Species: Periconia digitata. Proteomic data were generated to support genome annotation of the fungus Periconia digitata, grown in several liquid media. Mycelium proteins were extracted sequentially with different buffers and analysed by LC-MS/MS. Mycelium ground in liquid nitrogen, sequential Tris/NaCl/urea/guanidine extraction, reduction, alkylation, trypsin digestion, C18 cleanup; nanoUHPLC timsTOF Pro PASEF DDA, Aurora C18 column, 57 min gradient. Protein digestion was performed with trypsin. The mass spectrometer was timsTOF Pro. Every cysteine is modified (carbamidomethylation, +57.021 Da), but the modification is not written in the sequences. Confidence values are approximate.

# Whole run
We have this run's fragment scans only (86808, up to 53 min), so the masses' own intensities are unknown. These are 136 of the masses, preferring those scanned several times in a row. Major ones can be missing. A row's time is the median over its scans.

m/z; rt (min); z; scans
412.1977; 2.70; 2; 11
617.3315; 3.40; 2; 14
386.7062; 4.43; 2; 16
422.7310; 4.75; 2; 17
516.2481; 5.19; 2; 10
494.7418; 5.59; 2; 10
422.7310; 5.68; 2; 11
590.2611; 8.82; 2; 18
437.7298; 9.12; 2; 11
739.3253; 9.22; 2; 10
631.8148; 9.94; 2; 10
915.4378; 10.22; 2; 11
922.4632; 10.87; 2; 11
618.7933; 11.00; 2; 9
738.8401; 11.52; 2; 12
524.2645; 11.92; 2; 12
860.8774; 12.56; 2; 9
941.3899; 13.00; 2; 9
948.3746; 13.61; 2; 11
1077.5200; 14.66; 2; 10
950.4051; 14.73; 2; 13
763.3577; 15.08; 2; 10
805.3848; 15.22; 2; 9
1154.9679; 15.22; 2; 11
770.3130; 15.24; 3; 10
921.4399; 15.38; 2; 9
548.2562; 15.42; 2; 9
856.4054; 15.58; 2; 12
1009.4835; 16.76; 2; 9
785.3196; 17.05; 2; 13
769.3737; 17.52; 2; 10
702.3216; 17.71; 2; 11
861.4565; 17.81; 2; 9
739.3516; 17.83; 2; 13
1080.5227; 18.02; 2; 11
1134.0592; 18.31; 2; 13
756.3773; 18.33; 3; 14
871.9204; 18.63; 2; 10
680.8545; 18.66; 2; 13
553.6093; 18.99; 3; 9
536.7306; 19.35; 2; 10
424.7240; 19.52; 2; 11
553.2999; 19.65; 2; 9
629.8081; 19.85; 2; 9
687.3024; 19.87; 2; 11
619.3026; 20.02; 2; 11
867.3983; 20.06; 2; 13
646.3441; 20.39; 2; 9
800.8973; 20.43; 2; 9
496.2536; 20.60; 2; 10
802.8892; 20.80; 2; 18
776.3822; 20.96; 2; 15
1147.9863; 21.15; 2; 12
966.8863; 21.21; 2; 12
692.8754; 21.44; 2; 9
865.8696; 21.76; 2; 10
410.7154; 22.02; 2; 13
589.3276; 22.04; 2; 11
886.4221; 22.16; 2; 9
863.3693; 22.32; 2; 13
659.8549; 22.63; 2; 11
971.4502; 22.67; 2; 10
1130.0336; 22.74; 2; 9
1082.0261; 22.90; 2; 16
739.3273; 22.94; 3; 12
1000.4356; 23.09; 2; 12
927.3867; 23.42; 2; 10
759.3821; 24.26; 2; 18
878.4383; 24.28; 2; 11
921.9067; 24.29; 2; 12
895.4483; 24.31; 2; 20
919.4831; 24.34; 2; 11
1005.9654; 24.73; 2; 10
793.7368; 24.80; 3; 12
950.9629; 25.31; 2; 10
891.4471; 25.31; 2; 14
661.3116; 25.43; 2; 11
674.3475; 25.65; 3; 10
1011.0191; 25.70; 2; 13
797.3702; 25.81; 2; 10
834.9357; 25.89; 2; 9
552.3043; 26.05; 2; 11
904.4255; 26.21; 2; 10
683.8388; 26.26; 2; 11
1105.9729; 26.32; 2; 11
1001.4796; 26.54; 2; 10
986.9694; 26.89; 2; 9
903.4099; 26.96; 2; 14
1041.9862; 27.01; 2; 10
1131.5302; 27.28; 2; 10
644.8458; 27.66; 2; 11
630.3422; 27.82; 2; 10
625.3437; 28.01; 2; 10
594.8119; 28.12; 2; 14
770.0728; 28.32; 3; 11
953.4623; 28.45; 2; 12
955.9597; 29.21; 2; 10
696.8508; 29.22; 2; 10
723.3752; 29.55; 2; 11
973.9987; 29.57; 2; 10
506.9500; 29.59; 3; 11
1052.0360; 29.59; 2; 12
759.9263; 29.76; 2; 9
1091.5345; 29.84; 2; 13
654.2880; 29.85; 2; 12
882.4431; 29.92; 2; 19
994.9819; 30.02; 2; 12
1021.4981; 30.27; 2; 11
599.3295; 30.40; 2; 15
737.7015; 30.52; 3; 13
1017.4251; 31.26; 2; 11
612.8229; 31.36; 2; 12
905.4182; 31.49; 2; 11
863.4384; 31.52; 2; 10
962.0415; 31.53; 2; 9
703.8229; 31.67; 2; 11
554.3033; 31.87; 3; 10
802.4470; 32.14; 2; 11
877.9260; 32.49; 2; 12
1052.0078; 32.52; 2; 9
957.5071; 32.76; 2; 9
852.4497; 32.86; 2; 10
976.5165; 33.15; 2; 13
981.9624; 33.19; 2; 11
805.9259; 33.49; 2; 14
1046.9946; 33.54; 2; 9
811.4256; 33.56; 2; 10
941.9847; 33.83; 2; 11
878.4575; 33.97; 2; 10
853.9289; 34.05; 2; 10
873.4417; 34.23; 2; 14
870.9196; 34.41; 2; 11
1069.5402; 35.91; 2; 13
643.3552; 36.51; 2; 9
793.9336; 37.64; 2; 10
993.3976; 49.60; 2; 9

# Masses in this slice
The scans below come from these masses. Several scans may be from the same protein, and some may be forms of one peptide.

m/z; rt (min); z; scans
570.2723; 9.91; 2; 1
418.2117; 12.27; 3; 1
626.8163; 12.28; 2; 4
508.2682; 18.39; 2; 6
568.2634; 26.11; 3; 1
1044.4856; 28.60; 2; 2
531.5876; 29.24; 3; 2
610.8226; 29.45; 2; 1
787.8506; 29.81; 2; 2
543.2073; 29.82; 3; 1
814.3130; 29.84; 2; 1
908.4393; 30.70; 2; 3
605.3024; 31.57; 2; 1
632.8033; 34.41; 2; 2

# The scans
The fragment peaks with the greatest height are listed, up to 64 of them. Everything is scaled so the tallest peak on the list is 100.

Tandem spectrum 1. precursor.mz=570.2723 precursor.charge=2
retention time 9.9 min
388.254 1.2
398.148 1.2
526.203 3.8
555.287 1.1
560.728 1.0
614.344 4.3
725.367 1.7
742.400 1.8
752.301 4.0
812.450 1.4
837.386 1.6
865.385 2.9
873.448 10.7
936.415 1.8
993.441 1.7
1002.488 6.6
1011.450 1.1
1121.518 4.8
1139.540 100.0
Fragment assignments: 1139.540 is precursor; 873.448 is y8; 1002.488 is y9; 614.344 is y6; 752.301 is b6; 526.203 is b4; 865.385 is b7; 936.415 is b8; 742.400 is y7; 993.441 is b9; 837.386 is a7; 388.254 is y4; 398.148 is b3
Peptide candidates:
1. HEMQPELAGK (confidence 99%)
Protein: Polyadenylate-binding protein (PDIGIT_LOCUS3702, A0A9W4U8A2)

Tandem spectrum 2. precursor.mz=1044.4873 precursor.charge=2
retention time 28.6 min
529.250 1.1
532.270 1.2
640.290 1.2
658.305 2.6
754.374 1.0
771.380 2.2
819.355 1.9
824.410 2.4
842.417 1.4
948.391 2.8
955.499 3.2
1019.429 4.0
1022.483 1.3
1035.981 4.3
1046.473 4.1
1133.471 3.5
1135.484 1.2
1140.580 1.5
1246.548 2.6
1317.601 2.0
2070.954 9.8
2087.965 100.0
Fragment assignments: 2087.965 is precursor; 1035.981 is precursor-NH3 2+; 1019.429 is y10; 1133.471 is y11; 955.499 is b9; 948.391 is y9; 1246.548 is y12; 824.410 is b8-H2O; 771.380 is b7; 1317.601 is y13; 819.355 is y8; 1140.580 is b11; 842.417 is b8; 640.290 is b6-H2O
Peptide candidates:
1. SVVDQELALNAEDGDGSVNR (confidence 90%)
Protein: Carrier domain-containing protein (PDIGIT_LOCUS5952, A0A9W4UC17)

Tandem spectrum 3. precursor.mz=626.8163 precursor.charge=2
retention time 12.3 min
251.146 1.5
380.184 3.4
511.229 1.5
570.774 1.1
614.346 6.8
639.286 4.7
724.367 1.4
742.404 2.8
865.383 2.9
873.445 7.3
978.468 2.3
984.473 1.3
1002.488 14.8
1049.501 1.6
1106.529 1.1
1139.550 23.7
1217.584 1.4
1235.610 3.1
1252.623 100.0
Against scan 1, the neutral mass is about 113.09 Da heavier. Shared peaks include scan 1's y6, y7, y8 and y9. Shifted by that mass: that scan's b3 to 511.229 (b4 here), b4 to 639.286 (b5 here), b6 to 865.383 (b7 here), b7 to 978.468 (b8 here), b8 to 1049.501 (b9 here).
Fragment assignments: 1252.623 is precursor; 1139.550 is y10; 1002.488 is y9; 873.445 is y8; 614.346 is y6; 639.286 is b5; 865.383 is b7; 742.404 is y7; 978.468 is b8; 1049.501 is b9; 251.146 is b2; 511.229 is b4; 984.473 is y9-H2O; 1106.529 is b10
Peptide candidates:
1. IHEMQPELAGK (confidence 99%)
Protein: Polyadenylate-binding protein (PDIGIT_LOCUS3702, A0A9W4U8A2)

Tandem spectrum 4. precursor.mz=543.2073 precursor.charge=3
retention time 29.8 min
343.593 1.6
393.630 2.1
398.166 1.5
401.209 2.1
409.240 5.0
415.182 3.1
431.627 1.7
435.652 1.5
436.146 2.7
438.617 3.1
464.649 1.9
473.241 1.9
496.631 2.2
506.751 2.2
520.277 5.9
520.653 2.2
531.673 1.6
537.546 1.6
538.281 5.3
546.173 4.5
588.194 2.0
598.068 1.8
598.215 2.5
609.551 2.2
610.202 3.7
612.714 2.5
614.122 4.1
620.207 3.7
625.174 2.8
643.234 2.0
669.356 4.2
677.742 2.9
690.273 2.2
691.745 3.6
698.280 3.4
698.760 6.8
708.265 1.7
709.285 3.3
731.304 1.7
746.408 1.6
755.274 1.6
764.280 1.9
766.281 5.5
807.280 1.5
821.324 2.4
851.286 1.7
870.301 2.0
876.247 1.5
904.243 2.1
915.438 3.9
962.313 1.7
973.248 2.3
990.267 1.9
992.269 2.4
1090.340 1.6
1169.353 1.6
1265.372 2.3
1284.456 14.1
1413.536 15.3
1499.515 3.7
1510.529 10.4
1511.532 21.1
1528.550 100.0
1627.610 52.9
Fragment assignments: no ion series assigned
Peptide candidates: none found

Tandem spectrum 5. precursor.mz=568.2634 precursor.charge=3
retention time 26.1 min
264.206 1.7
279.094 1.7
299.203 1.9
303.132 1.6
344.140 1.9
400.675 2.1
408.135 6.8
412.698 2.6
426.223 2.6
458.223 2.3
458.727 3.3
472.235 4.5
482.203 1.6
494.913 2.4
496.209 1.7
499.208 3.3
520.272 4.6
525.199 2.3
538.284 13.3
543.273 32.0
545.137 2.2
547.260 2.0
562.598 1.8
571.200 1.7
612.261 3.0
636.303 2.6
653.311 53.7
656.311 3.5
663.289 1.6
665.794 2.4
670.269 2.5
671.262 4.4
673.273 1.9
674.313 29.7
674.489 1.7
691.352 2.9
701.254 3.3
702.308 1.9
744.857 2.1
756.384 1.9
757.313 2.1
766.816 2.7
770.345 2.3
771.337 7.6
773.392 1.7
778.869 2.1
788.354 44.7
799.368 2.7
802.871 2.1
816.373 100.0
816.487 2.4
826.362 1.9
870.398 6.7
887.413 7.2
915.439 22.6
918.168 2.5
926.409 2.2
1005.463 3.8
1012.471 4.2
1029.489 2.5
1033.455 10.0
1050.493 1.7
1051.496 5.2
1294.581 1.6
Fragment assignments: 816.373 is y6; 653.311 is y5; 788.354 is b7; 543.273 is b5; 674.313 is b6; 915.439 is y7; 538.284 is y4; 1033.455 is b9-NH3; 771.337 is b7-NH3; 887.413 is b8; 408.135 is internal-YDE; 870.398 is b8-NH3; 520.272 is y4-H2O; 472.235 is b4; 1029.489 is y8; 770.345 is b7-H2O; 458.223 is y7 2+; 344.140 is internal-VDE; 562.598 is precursor-NH3 3+; 1050.493 is b9; 571.200 is internal-YDEY; 279.094 is internal-YD
Peptide candidates:
1. KVDEAMNVYDEYVK (confidence 99%)
Protein: Polyadenylate-binding protein (PDIGIT_LOCUS3702, A0A9W4U8A2)

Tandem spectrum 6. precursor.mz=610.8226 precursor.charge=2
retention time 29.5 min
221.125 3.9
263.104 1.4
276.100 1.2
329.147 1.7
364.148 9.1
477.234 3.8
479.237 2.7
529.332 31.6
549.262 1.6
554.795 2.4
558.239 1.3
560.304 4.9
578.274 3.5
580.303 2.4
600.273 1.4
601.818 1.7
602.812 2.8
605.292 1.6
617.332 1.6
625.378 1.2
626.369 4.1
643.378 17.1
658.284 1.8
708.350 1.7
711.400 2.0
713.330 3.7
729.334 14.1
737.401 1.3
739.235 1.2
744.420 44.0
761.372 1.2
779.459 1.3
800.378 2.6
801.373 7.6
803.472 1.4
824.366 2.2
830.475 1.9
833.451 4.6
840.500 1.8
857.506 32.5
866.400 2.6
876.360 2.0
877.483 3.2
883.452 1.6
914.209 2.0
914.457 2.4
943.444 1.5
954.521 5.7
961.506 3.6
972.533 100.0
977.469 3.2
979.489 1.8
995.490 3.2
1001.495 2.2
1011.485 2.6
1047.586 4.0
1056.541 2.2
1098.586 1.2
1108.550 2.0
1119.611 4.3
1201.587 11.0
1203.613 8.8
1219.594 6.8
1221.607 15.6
Fragment assignments: 972.533 is y9; 744.420 is y7; 857.506 is y8; 529.332 is y5; 643.378 is y6; 364.148 is b3; 954.521 is y9-H2O; 560.304 is y10 2+; 1119.611 is y10; 221.125 is a2; 477.234 is b4; 578.274 is b5; 1056.541 is b10-H2O; 601.818 is precursor-H2O 2+; 943.444 is b9-H2O; 263.104 is internal-FD
Peptide candidates:
1. TFDLTNPATLK (confidence 99%)
Protein: aldehyde dehydrogenase (NAD(+)) (PDIGIT_LOCUS4057, A0A9W4UA85)

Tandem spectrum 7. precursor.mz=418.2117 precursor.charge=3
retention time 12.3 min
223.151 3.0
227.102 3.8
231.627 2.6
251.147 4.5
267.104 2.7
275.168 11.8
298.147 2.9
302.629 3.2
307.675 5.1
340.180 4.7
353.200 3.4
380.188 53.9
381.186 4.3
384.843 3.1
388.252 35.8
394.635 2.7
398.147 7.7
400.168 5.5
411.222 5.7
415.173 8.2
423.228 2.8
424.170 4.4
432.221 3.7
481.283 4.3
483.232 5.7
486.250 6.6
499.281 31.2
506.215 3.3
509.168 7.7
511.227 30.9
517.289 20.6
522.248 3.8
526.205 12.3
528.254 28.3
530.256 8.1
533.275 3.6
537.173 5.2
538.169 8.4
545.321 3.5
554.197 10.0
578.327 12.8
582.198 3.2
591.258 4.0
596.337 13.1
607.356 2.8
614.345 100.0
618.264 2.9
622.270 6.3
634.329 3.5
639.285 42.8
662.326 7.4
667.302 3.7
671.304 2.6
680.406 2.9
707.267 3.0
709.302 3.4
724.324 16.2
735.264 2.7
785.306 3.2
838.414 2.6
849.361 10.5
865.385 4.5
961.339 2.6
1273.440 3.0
The same neutral mass as scan 3, in a different charge state and at about the same time. The peaks in common include that scan's b2, b4, b5 and y6.
Fragment assignments: 614.345 is y6; 380.188 is b3; 639.285 is b5; 388.252 is y4; 499.281 is y5-H2O; 511.227 is b4; 517.289 is y5; 596.337 is y6-H2O; 526.205 is internal-HEMQ; 275.168 is y3; 398.147 is internal-HEM; 483.232 is a4; 411.222 is internal-PELA; 307.675 is y6 2+; 340.180 is internal-PEL; 251.147 is b2; 227.102 is internal-PE; 223.151 is a2; 267.104 is internal-HE
Peptide candidates:
1. IHEMQPELAGK (confidence 99%)
Protein: Polyadenylate-binding protein (PDIGIT_LOCUS3702, A0A9W4U8A2)

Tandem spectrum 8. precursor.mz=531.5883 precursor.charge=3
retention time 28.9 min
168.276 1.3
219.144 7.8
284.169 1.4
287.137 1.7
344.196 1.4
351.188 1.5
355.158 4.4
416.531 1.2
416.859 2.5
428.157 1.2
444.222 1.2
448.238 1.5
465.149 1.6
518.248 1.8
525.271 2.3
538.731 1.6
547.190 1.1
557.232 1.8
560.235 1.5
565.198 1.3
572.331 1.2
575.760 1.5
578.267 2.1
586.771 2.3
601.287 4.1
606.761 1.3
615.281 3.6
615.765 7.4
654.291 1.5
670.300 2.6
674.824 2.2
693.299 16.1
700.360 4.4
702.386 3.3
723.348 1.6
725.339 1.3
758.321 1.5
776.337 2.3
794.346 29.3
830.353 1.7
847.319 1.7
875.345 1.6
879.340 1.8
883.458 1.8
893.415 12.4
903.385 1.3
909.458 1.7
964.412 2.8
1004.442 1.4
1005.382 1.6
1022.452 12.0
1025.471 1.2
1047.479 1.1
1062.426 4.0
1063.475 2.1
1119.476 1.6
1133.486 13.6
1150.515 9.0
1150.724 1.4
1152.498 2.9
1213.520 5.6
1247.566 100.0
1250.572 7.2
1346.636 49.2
Fragment assignments: no ion series assigned
Peptide candidates: none found

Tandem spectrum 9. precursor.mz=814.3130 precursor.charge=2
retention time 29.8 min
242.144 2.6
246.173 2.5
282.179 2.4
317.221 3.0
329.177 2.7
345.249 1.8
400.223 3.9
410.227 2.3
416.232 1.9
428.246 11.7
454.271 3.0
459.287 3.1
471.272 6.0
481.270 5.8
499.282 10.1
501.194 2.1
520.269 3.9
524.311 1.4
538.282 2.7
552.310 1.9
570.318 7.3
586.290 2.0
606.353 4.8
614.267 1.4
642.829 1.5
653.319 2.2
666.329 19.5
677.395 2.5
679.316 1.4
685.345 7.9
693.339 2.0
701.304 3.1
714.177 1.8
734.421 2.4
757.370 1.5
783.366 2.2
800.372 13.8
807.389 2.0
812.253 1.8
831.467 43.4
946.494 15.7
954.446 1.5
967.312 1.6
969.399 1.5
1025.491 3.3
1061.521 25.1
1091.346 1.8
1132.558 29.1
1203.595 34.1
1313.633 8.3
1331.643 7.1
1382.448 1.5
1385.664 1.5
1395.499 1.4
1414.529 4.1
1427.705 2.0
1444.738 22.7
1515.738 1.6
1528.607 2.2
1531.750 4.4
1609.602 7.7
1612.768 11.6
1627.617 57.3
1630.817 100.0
Fragment assignments: 1627.617 is precursor; 520.269 is y4-H2O; 538.282 is y4; 653.319 is y5; 812.253 is b7; 1382.448 is b11
Peptide candidates:
1. VDEAMNVYDEYVK with an iron(III) ion in place of three protons (+52.911 Da) (unlocalised) (confidence 40%)
Protein: Polyadenylate-binding protein (PDIGIT_LOCUS3702, A0A9W4U8A2), if the peptide is right

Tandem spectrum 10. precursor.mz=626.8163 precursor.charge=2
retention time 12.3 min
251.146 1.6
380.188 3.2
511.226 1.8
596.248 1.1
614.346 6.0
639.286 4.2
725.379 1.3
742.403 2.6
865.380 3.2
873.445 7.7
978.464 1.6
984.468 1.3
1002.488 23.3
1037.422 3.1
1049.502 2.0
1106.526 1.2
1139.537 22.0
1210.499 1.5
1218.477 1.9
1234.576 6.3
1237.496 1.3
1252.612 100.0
Same precursor as scan 3 and at about the same time. The peaks in common include that scan's b8, b9, b10, y6, y7, y8, y9 and y10.
Fragment assignments: 1002.488 is y9; 1139.537 is y10; 873.445 is y8; 614.346 is y6; 639.286 is b5; 380.188 is b3; 865.380 is b7; 742.403 is y7; 1049.502 is b9; 511.226 is b4; 251.146 is b2; 978.464 is b8; 984.468 is y9-H2O; 725.379 is y7-NH3; 1106.526 is b10
Peptide candidates:
1. IHEMQPELAGK (confidence 99%)
Protein: Polyadenylate-binding protein (PDIGIT_LOCUS3702, A0A9W4U8A2)

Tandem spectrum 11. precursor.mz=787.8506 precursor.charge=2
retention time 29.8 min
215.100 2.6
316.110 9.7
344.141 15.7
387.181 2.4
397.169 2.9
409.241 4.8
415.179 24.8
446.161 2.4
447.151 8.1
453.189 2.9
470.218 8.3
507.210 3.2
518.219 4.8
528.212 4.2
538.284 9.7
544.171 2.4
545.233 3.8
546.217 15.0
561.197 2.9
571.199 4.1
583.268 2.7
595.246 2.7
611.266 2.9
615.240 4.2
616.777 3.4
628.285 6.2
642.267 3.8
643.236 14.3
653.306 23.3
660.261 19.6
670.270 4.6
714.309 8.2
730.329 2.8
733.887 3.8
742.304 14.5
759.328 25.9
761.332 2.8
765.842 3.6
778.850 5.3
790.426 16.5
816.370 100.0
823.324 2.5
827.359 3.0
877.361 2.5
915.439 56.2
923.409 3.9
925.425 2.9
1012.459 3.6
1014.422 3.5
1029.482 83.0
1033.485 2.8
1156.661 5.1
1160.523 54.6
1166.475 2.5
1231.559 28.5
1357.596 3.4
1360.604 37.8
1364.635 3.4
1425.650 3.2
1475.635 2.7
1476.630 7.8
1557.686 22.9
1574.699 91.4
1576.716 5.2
Against scan 5, the neutral mass is about 128.08 Da lighter. The peaks in common include that scan's y4, y5, y6, y7 and y8. Shifted by that mass: that scan's b7 to 660.261 (b6 here), b8 to 759.328 (b7 here).
Fragment assignments: 816.370 is y6; 1574.699 is precursor; 1029.482 is y8; 915.439 is y7; 1160.523 is y9; 1360.604 is y11; 1231.559 is y10; 759.328 is b7; 415.179 is b4; 653.306 is y5; 660.261 is b6; 344.141 is b3; 546.217 is b5; 742.304 is b7-NH3; 643.236 is b6-NH3; 538.284 is y4; 316.110 is internal-DEA; 447.151 is internal-DEAM; 778.850 is precursor-H2O 2+; 409.241 is y3; 528.212 is b5-H2O; 571.199 is internal-YDEY; 1012.459 is y8-NH3; 397.169 is b4-H2O; 1475.635 is y12; 215.100 is b2
Peptide candidates:
1. VDEAMNVYDEYVK (confidence 99%)
Protein: Polyadenylate-binding protein (PDIGIT_LOCUS3702, A0A9W4U8A2)

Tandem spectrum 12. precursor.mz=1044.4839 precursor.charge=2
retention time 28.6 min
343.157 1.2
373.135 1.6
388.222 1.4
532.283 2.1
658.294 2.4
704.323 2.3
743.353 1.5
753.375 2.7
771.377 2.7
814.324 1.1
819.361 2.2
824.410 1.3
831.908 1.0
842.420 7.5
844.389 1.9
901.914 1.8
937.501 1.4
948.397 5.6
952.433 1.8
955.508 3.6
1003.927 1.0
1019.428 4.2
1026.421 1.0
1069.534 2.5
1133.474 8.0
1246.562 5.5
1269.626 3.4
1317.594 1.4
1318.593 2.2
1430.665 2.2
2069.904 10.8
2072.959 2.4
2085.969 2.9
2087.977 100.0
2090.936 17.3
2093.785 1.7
Same precursor as scan 2 and at about the same time. Recurring here: scan 2's b8, b9, y8, y9, y10, y11, y12 and y13.
Fragment assignments: 2087.977 is precursor; 1133.474 is y11; 842.420 is b8; 948.397 is y9; 1246.562 is y12; 1019.428 is y10; 955.508 is b9; 1269.626 is b12; 753.375 is b7-H2O; 771.377 is b7; 1069.534 is b10; 658.294 is b6; 704.323 is y7; 819.361 is y8; 1318.593 is y13 isotope; 1430.665 is y14; 532.283 is y5; 844.389 is y16 2+; 901.914 is y17 2+; 373.135 is internal-DQE; 937.501 is b9-H2O; 1317.594 is y13; 388.222 is y3; 824.410 is b8-H2O; 343.157 is internal-VDQ
Peptide candidates:
1. SVVDQELALNAEDGDGSVNR (confidence 99%)
Protein: Carrier domain-containing protein (PDIGIT_LOCUS5952, A0A9W4UC17)

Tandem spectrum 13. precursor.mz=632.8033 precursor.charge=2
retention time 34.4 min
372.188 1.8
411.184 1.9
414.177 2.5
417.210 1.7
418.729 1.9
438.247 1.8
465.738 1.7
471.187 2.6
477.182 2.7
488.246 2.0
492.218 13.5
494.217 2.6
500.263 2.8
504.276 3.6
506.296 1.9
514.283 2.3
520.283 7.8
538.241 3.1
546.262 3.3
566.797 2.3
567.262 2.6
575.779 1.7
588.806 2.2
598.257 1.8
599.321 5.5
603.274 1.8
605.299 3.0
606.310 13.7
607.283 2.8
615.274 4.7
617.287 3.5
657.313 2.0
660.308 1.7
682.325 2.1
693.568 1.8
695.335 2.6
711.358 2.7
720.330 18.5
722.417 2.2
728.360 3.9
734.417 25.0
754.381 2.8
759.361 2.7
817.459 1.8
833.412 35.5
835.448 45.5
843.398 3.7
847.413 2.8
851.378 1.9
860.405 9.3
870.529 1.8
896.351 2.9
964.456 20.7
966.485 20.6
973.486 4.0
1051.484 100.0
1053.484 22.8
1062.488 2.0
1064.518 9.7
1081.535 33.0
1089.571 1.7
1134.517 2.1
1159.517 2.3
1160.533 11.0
Fragment assignments: 1051.484 is y9; 833.412 is y7; 964.456 is y8; 720.330 is y6; 492.218 is y4; 605.299 is y5; 567.262 is y10-NH3 2+; 414.177 is b4-H2O; 575.779 is y10 2+; 417.210 is y7 2+
Peptide candidates:
1. NVSMLDLMDAR (confidence 99%)
Protein: Carrier domain-containing protein (PDIGIT_LOCUS5952, A0A9W4UC17)

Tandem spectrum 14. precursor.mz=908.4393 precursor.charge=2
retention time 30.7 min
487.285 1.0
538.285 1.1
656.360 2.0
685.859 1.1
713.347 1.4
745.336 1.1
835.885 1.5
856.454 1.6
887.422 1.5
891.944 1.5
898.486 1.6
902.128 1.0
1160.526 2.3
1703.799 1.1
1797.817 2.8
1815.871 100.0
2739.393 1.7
Compared with scan 11, this peptide measures about 241.18 Da heavier. Recurring here: that scan's y4 and y9. Shifted by that mass: that scan's b4 to 656.360 (b6 here).
Fragment assignments: 1160.526 is y9; 656.360 is b6; 538.285 is y4
Peptide candidates:
1. LKVDEAMNVYDEYVK (confidence 60%)
Protein: Polyadenylate-binding protein (PDIGIT_LOCUS3702, A0A9W4U8A2), if the peptide is right

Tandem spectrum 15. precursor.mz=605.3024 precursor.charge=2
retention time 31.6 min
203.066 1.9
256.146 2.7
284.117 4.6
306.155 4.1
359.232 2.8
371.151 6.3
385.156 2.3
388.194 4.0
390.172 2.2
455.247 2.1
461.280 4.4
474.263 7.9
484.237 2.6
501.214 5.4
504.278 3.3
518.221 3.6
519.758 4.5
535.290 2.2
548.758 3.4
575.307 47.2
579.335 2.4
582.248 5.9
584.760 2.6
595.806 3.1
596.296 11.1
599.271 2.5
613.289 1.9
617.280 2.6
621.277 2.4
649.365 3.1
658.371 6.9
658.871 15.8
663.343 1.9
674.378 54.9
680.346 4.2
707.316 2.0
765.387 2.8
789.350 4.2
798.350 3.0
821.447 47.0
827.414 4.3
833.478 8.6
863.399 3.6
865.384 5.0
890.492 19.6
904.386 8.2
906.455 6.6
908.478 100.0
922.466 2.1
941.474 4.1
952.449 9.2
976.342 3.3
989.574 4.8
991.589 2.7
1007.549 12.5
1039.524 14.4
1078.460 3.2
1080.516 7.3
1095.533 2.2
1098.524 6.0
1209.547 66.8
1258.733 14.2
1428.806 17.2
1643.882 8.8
Fragment assignments: 908.478 is y8; 674.378 is y6; 575.307 is y5; 821.447 is y7; 1007.549 is y9; 596.296 is precursor-H2O 2+; 904.386 is b9-H2O; 474.263 is y4; 371.151 is b4-H2O; 284.117 is b3-H2O; 518.221 is b5-H2O; 504.278 is y9 2+; 359.232 is y3; 617.280 is b6-H2O; 203.066 is b2
Peptide candidates:
1. DSVSFVTDAIR (confidence 99%)
Protein: Carrier domain-containing protein (PDIGIT_LOCUS5952, A0A9W4UC17)

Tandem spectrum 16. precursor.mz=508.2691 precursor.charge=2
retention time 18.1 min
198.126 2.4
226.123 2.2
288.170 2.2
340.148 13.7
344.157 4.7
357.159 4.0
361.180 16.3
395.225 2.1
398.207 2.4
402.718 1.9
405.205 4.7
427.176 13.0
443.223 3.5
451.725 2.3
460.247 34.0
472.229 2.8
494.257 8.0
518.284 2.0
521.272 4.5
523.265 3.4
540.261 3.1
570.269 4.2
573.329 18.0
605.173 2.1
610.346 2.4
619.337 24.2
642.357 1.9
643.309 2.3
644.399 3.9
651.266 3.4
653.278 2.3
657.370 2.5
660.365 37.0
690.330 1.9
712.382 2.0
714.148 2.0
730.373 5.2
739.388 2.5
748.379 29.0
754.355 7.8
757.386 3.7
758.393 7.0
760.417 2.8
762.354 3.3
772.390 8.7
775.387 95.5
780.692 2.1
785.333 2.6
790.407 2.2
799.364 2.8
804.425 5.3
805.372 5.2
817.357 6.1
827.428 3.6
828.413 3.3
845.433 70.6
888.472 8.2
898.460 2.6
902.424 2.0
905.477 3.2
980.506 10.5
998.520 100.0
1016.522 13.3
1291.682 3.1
Fragment assignments: 845.433 is y7; 748.379 is y6; 619.337 is y5; 730.373 is y6-H2O; 405.205 is y3; 570.269 is internal-PETIE; 827.428 is y7-H2O; 828.413 is y7-NH3; 518.284 is y4
Peptide candidates:
1. GLPETIETR (confidence 90%)
Protein: aldehyde dehydrogenase (NAD(+)) (PDIGIT_LOCUS4057, A0A9W4UA85)
Probably co-isolated: QLDSIVGER [z=2] - 361.180 is y3; 460.247 is y4; 573.329 is y5; 660.365 is y6; 775.387 is y7; 888.472 is y8

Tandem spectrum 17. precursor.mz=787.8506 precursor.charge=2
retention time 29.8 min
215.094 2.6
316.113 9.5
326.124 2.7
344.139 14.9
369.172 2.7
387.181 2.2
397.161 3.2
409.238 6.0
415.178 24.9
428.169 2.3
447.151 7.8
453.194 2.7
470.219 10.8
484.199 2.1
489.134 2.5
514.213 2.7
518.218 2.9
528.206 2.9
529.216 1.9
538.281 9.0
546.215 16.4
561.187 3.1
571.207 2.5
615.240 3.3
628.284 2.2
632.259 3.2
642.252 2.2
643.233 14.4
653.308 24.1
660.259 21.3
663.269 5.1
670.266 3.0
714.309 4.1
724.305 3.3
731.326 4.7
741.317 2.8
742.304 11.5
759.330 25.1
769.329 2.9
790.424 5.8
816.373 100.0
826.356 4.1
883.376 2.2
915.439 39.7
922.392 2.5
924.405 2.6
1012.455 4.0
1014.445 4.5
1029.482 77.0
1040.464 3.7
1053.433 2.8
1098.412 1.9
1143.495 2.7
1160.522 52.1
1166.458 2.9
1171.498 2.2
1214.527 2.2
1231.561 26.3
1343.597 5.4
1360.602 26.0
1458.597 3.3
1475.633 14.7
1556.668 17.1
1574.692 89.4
Same precursor as scan 11 and at about the same time. Recurring here: that scan's y5, y6, y7, y8, y9, y10, y11 and y12.
Fragment assignments: 816.373 is y6; 1574.692 is precursor; 1029.482 is y8; 1160.522 is y9; 915.439 is y7; 1231.561 is y10; 1360.602 is y11; 759.330 is b7; 415.178 is b4; 653.308 is y5; 660.259 is b6; 546.215 is b5; 344.139 is b3; 1475.633 is y12; 643.233 is b6-NH3; 742.304 is b7-NH3; 316.113 is internal-DEA; 538.281 is y4; 447.151 is internal-DEAM; 409.238 is y3; 1012.455 is y8-NH3; 1458.597 is y12-NH3; 1166.458 is b10; 528.206 is b5-H2O; 741.317 is b7-H2O; 1143.495 is y9-NH3; 922.392 is b8; 1214.527 is y10-NH3; 642.252 is b6-H2O
Peptide candidates:
1. VDEAMNVYDEYVK (confidence 99%)
Protein: Polyadenylate-binding protein (PDIGIT_LOCUS3702, A0A9W4U8A2)

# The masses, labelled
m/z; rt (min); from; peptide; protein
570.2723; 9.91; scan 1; HEMQPELAGK; Polyadenylate-binding protein (A0A9W4U8A2)
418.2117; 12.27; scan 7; IHEMQPELAGK; Polyadenylate-binding protein (A0A9W4U8A2)
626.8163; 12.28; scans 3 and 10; IHEMQPELAGK; Polyadenylate-binding protein (A0A9W4U8A2)
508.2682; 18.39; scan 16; GLPETIETR; aldehyde dehydrogenase (NAD(+)) (A0A9W4UA85)
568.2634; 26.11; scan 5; KVDEAMNVYDEYVK; Polyadenylate-binding protein (A0A9W4U8A2)
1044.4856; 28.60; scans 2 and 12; SVVDQELALNAEDGDGSVNR; Carrier domain-containing protein (A0A9W4UC17)
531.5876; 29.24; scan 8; not assigned; -
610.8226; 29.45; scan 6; TFDLTNPATLK; aldehyde dehydrogenase (NAD(+)) (A0A9W4UA85)
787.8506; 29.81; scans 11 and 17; VDEAMNVYDEYVK; Polyadenylate-binding protein (A0A9W4U8A2)
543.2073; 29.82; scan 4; not assigned; -
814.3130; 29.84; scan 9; VDEAMNVYDEYVK with an iron(III) ion in place of three protons (+52.911 Da) (unlocalised) (only a guess); Polyadenylate-binding protein (A0A9W4U8A2), if the peptide is right
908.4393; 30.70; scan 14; LKVDEAMNVYDEYVK (uncertain); Polyadenylate-binding protein (A0A9W4U8A2), if the peptide is right
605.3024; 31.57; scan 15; DSVSFVTDAIR; Carrier domain-containing protein (A0A9W4UC17)
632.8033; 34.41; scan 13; NVSMLDLMDAR; Carrier domain-containing protein (A0A9W4UC17)

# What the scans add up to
- Scans 1, 3, 5, 7, 10, 11 and 17: 4 peptides of Polyadenylate-binding protein (PDIGIT_LOCUS3702, A0A9W4U8A2). These scans cover residues 680-690 and 716-729 of its 749 residues. Scans 9 and 14 may belong here too.
- Scans 2, 12, 13 and 15: 3 peptides of Carrier domain-containing protein (PDIGIT_LOCUS5952, A0A9W4UC17). These scans cover residues 1664-1683, 2391-2401 and 2445-2455 of its 2470 residues.
- Scans 6 and 16: 2 peptides of aldehyde dehydrogenase (NAD(+)) (PDIGIT_LOCUS4057, A0A9W4UA85). These scans cover residues 2-10 and 25-35 of its 483 residues.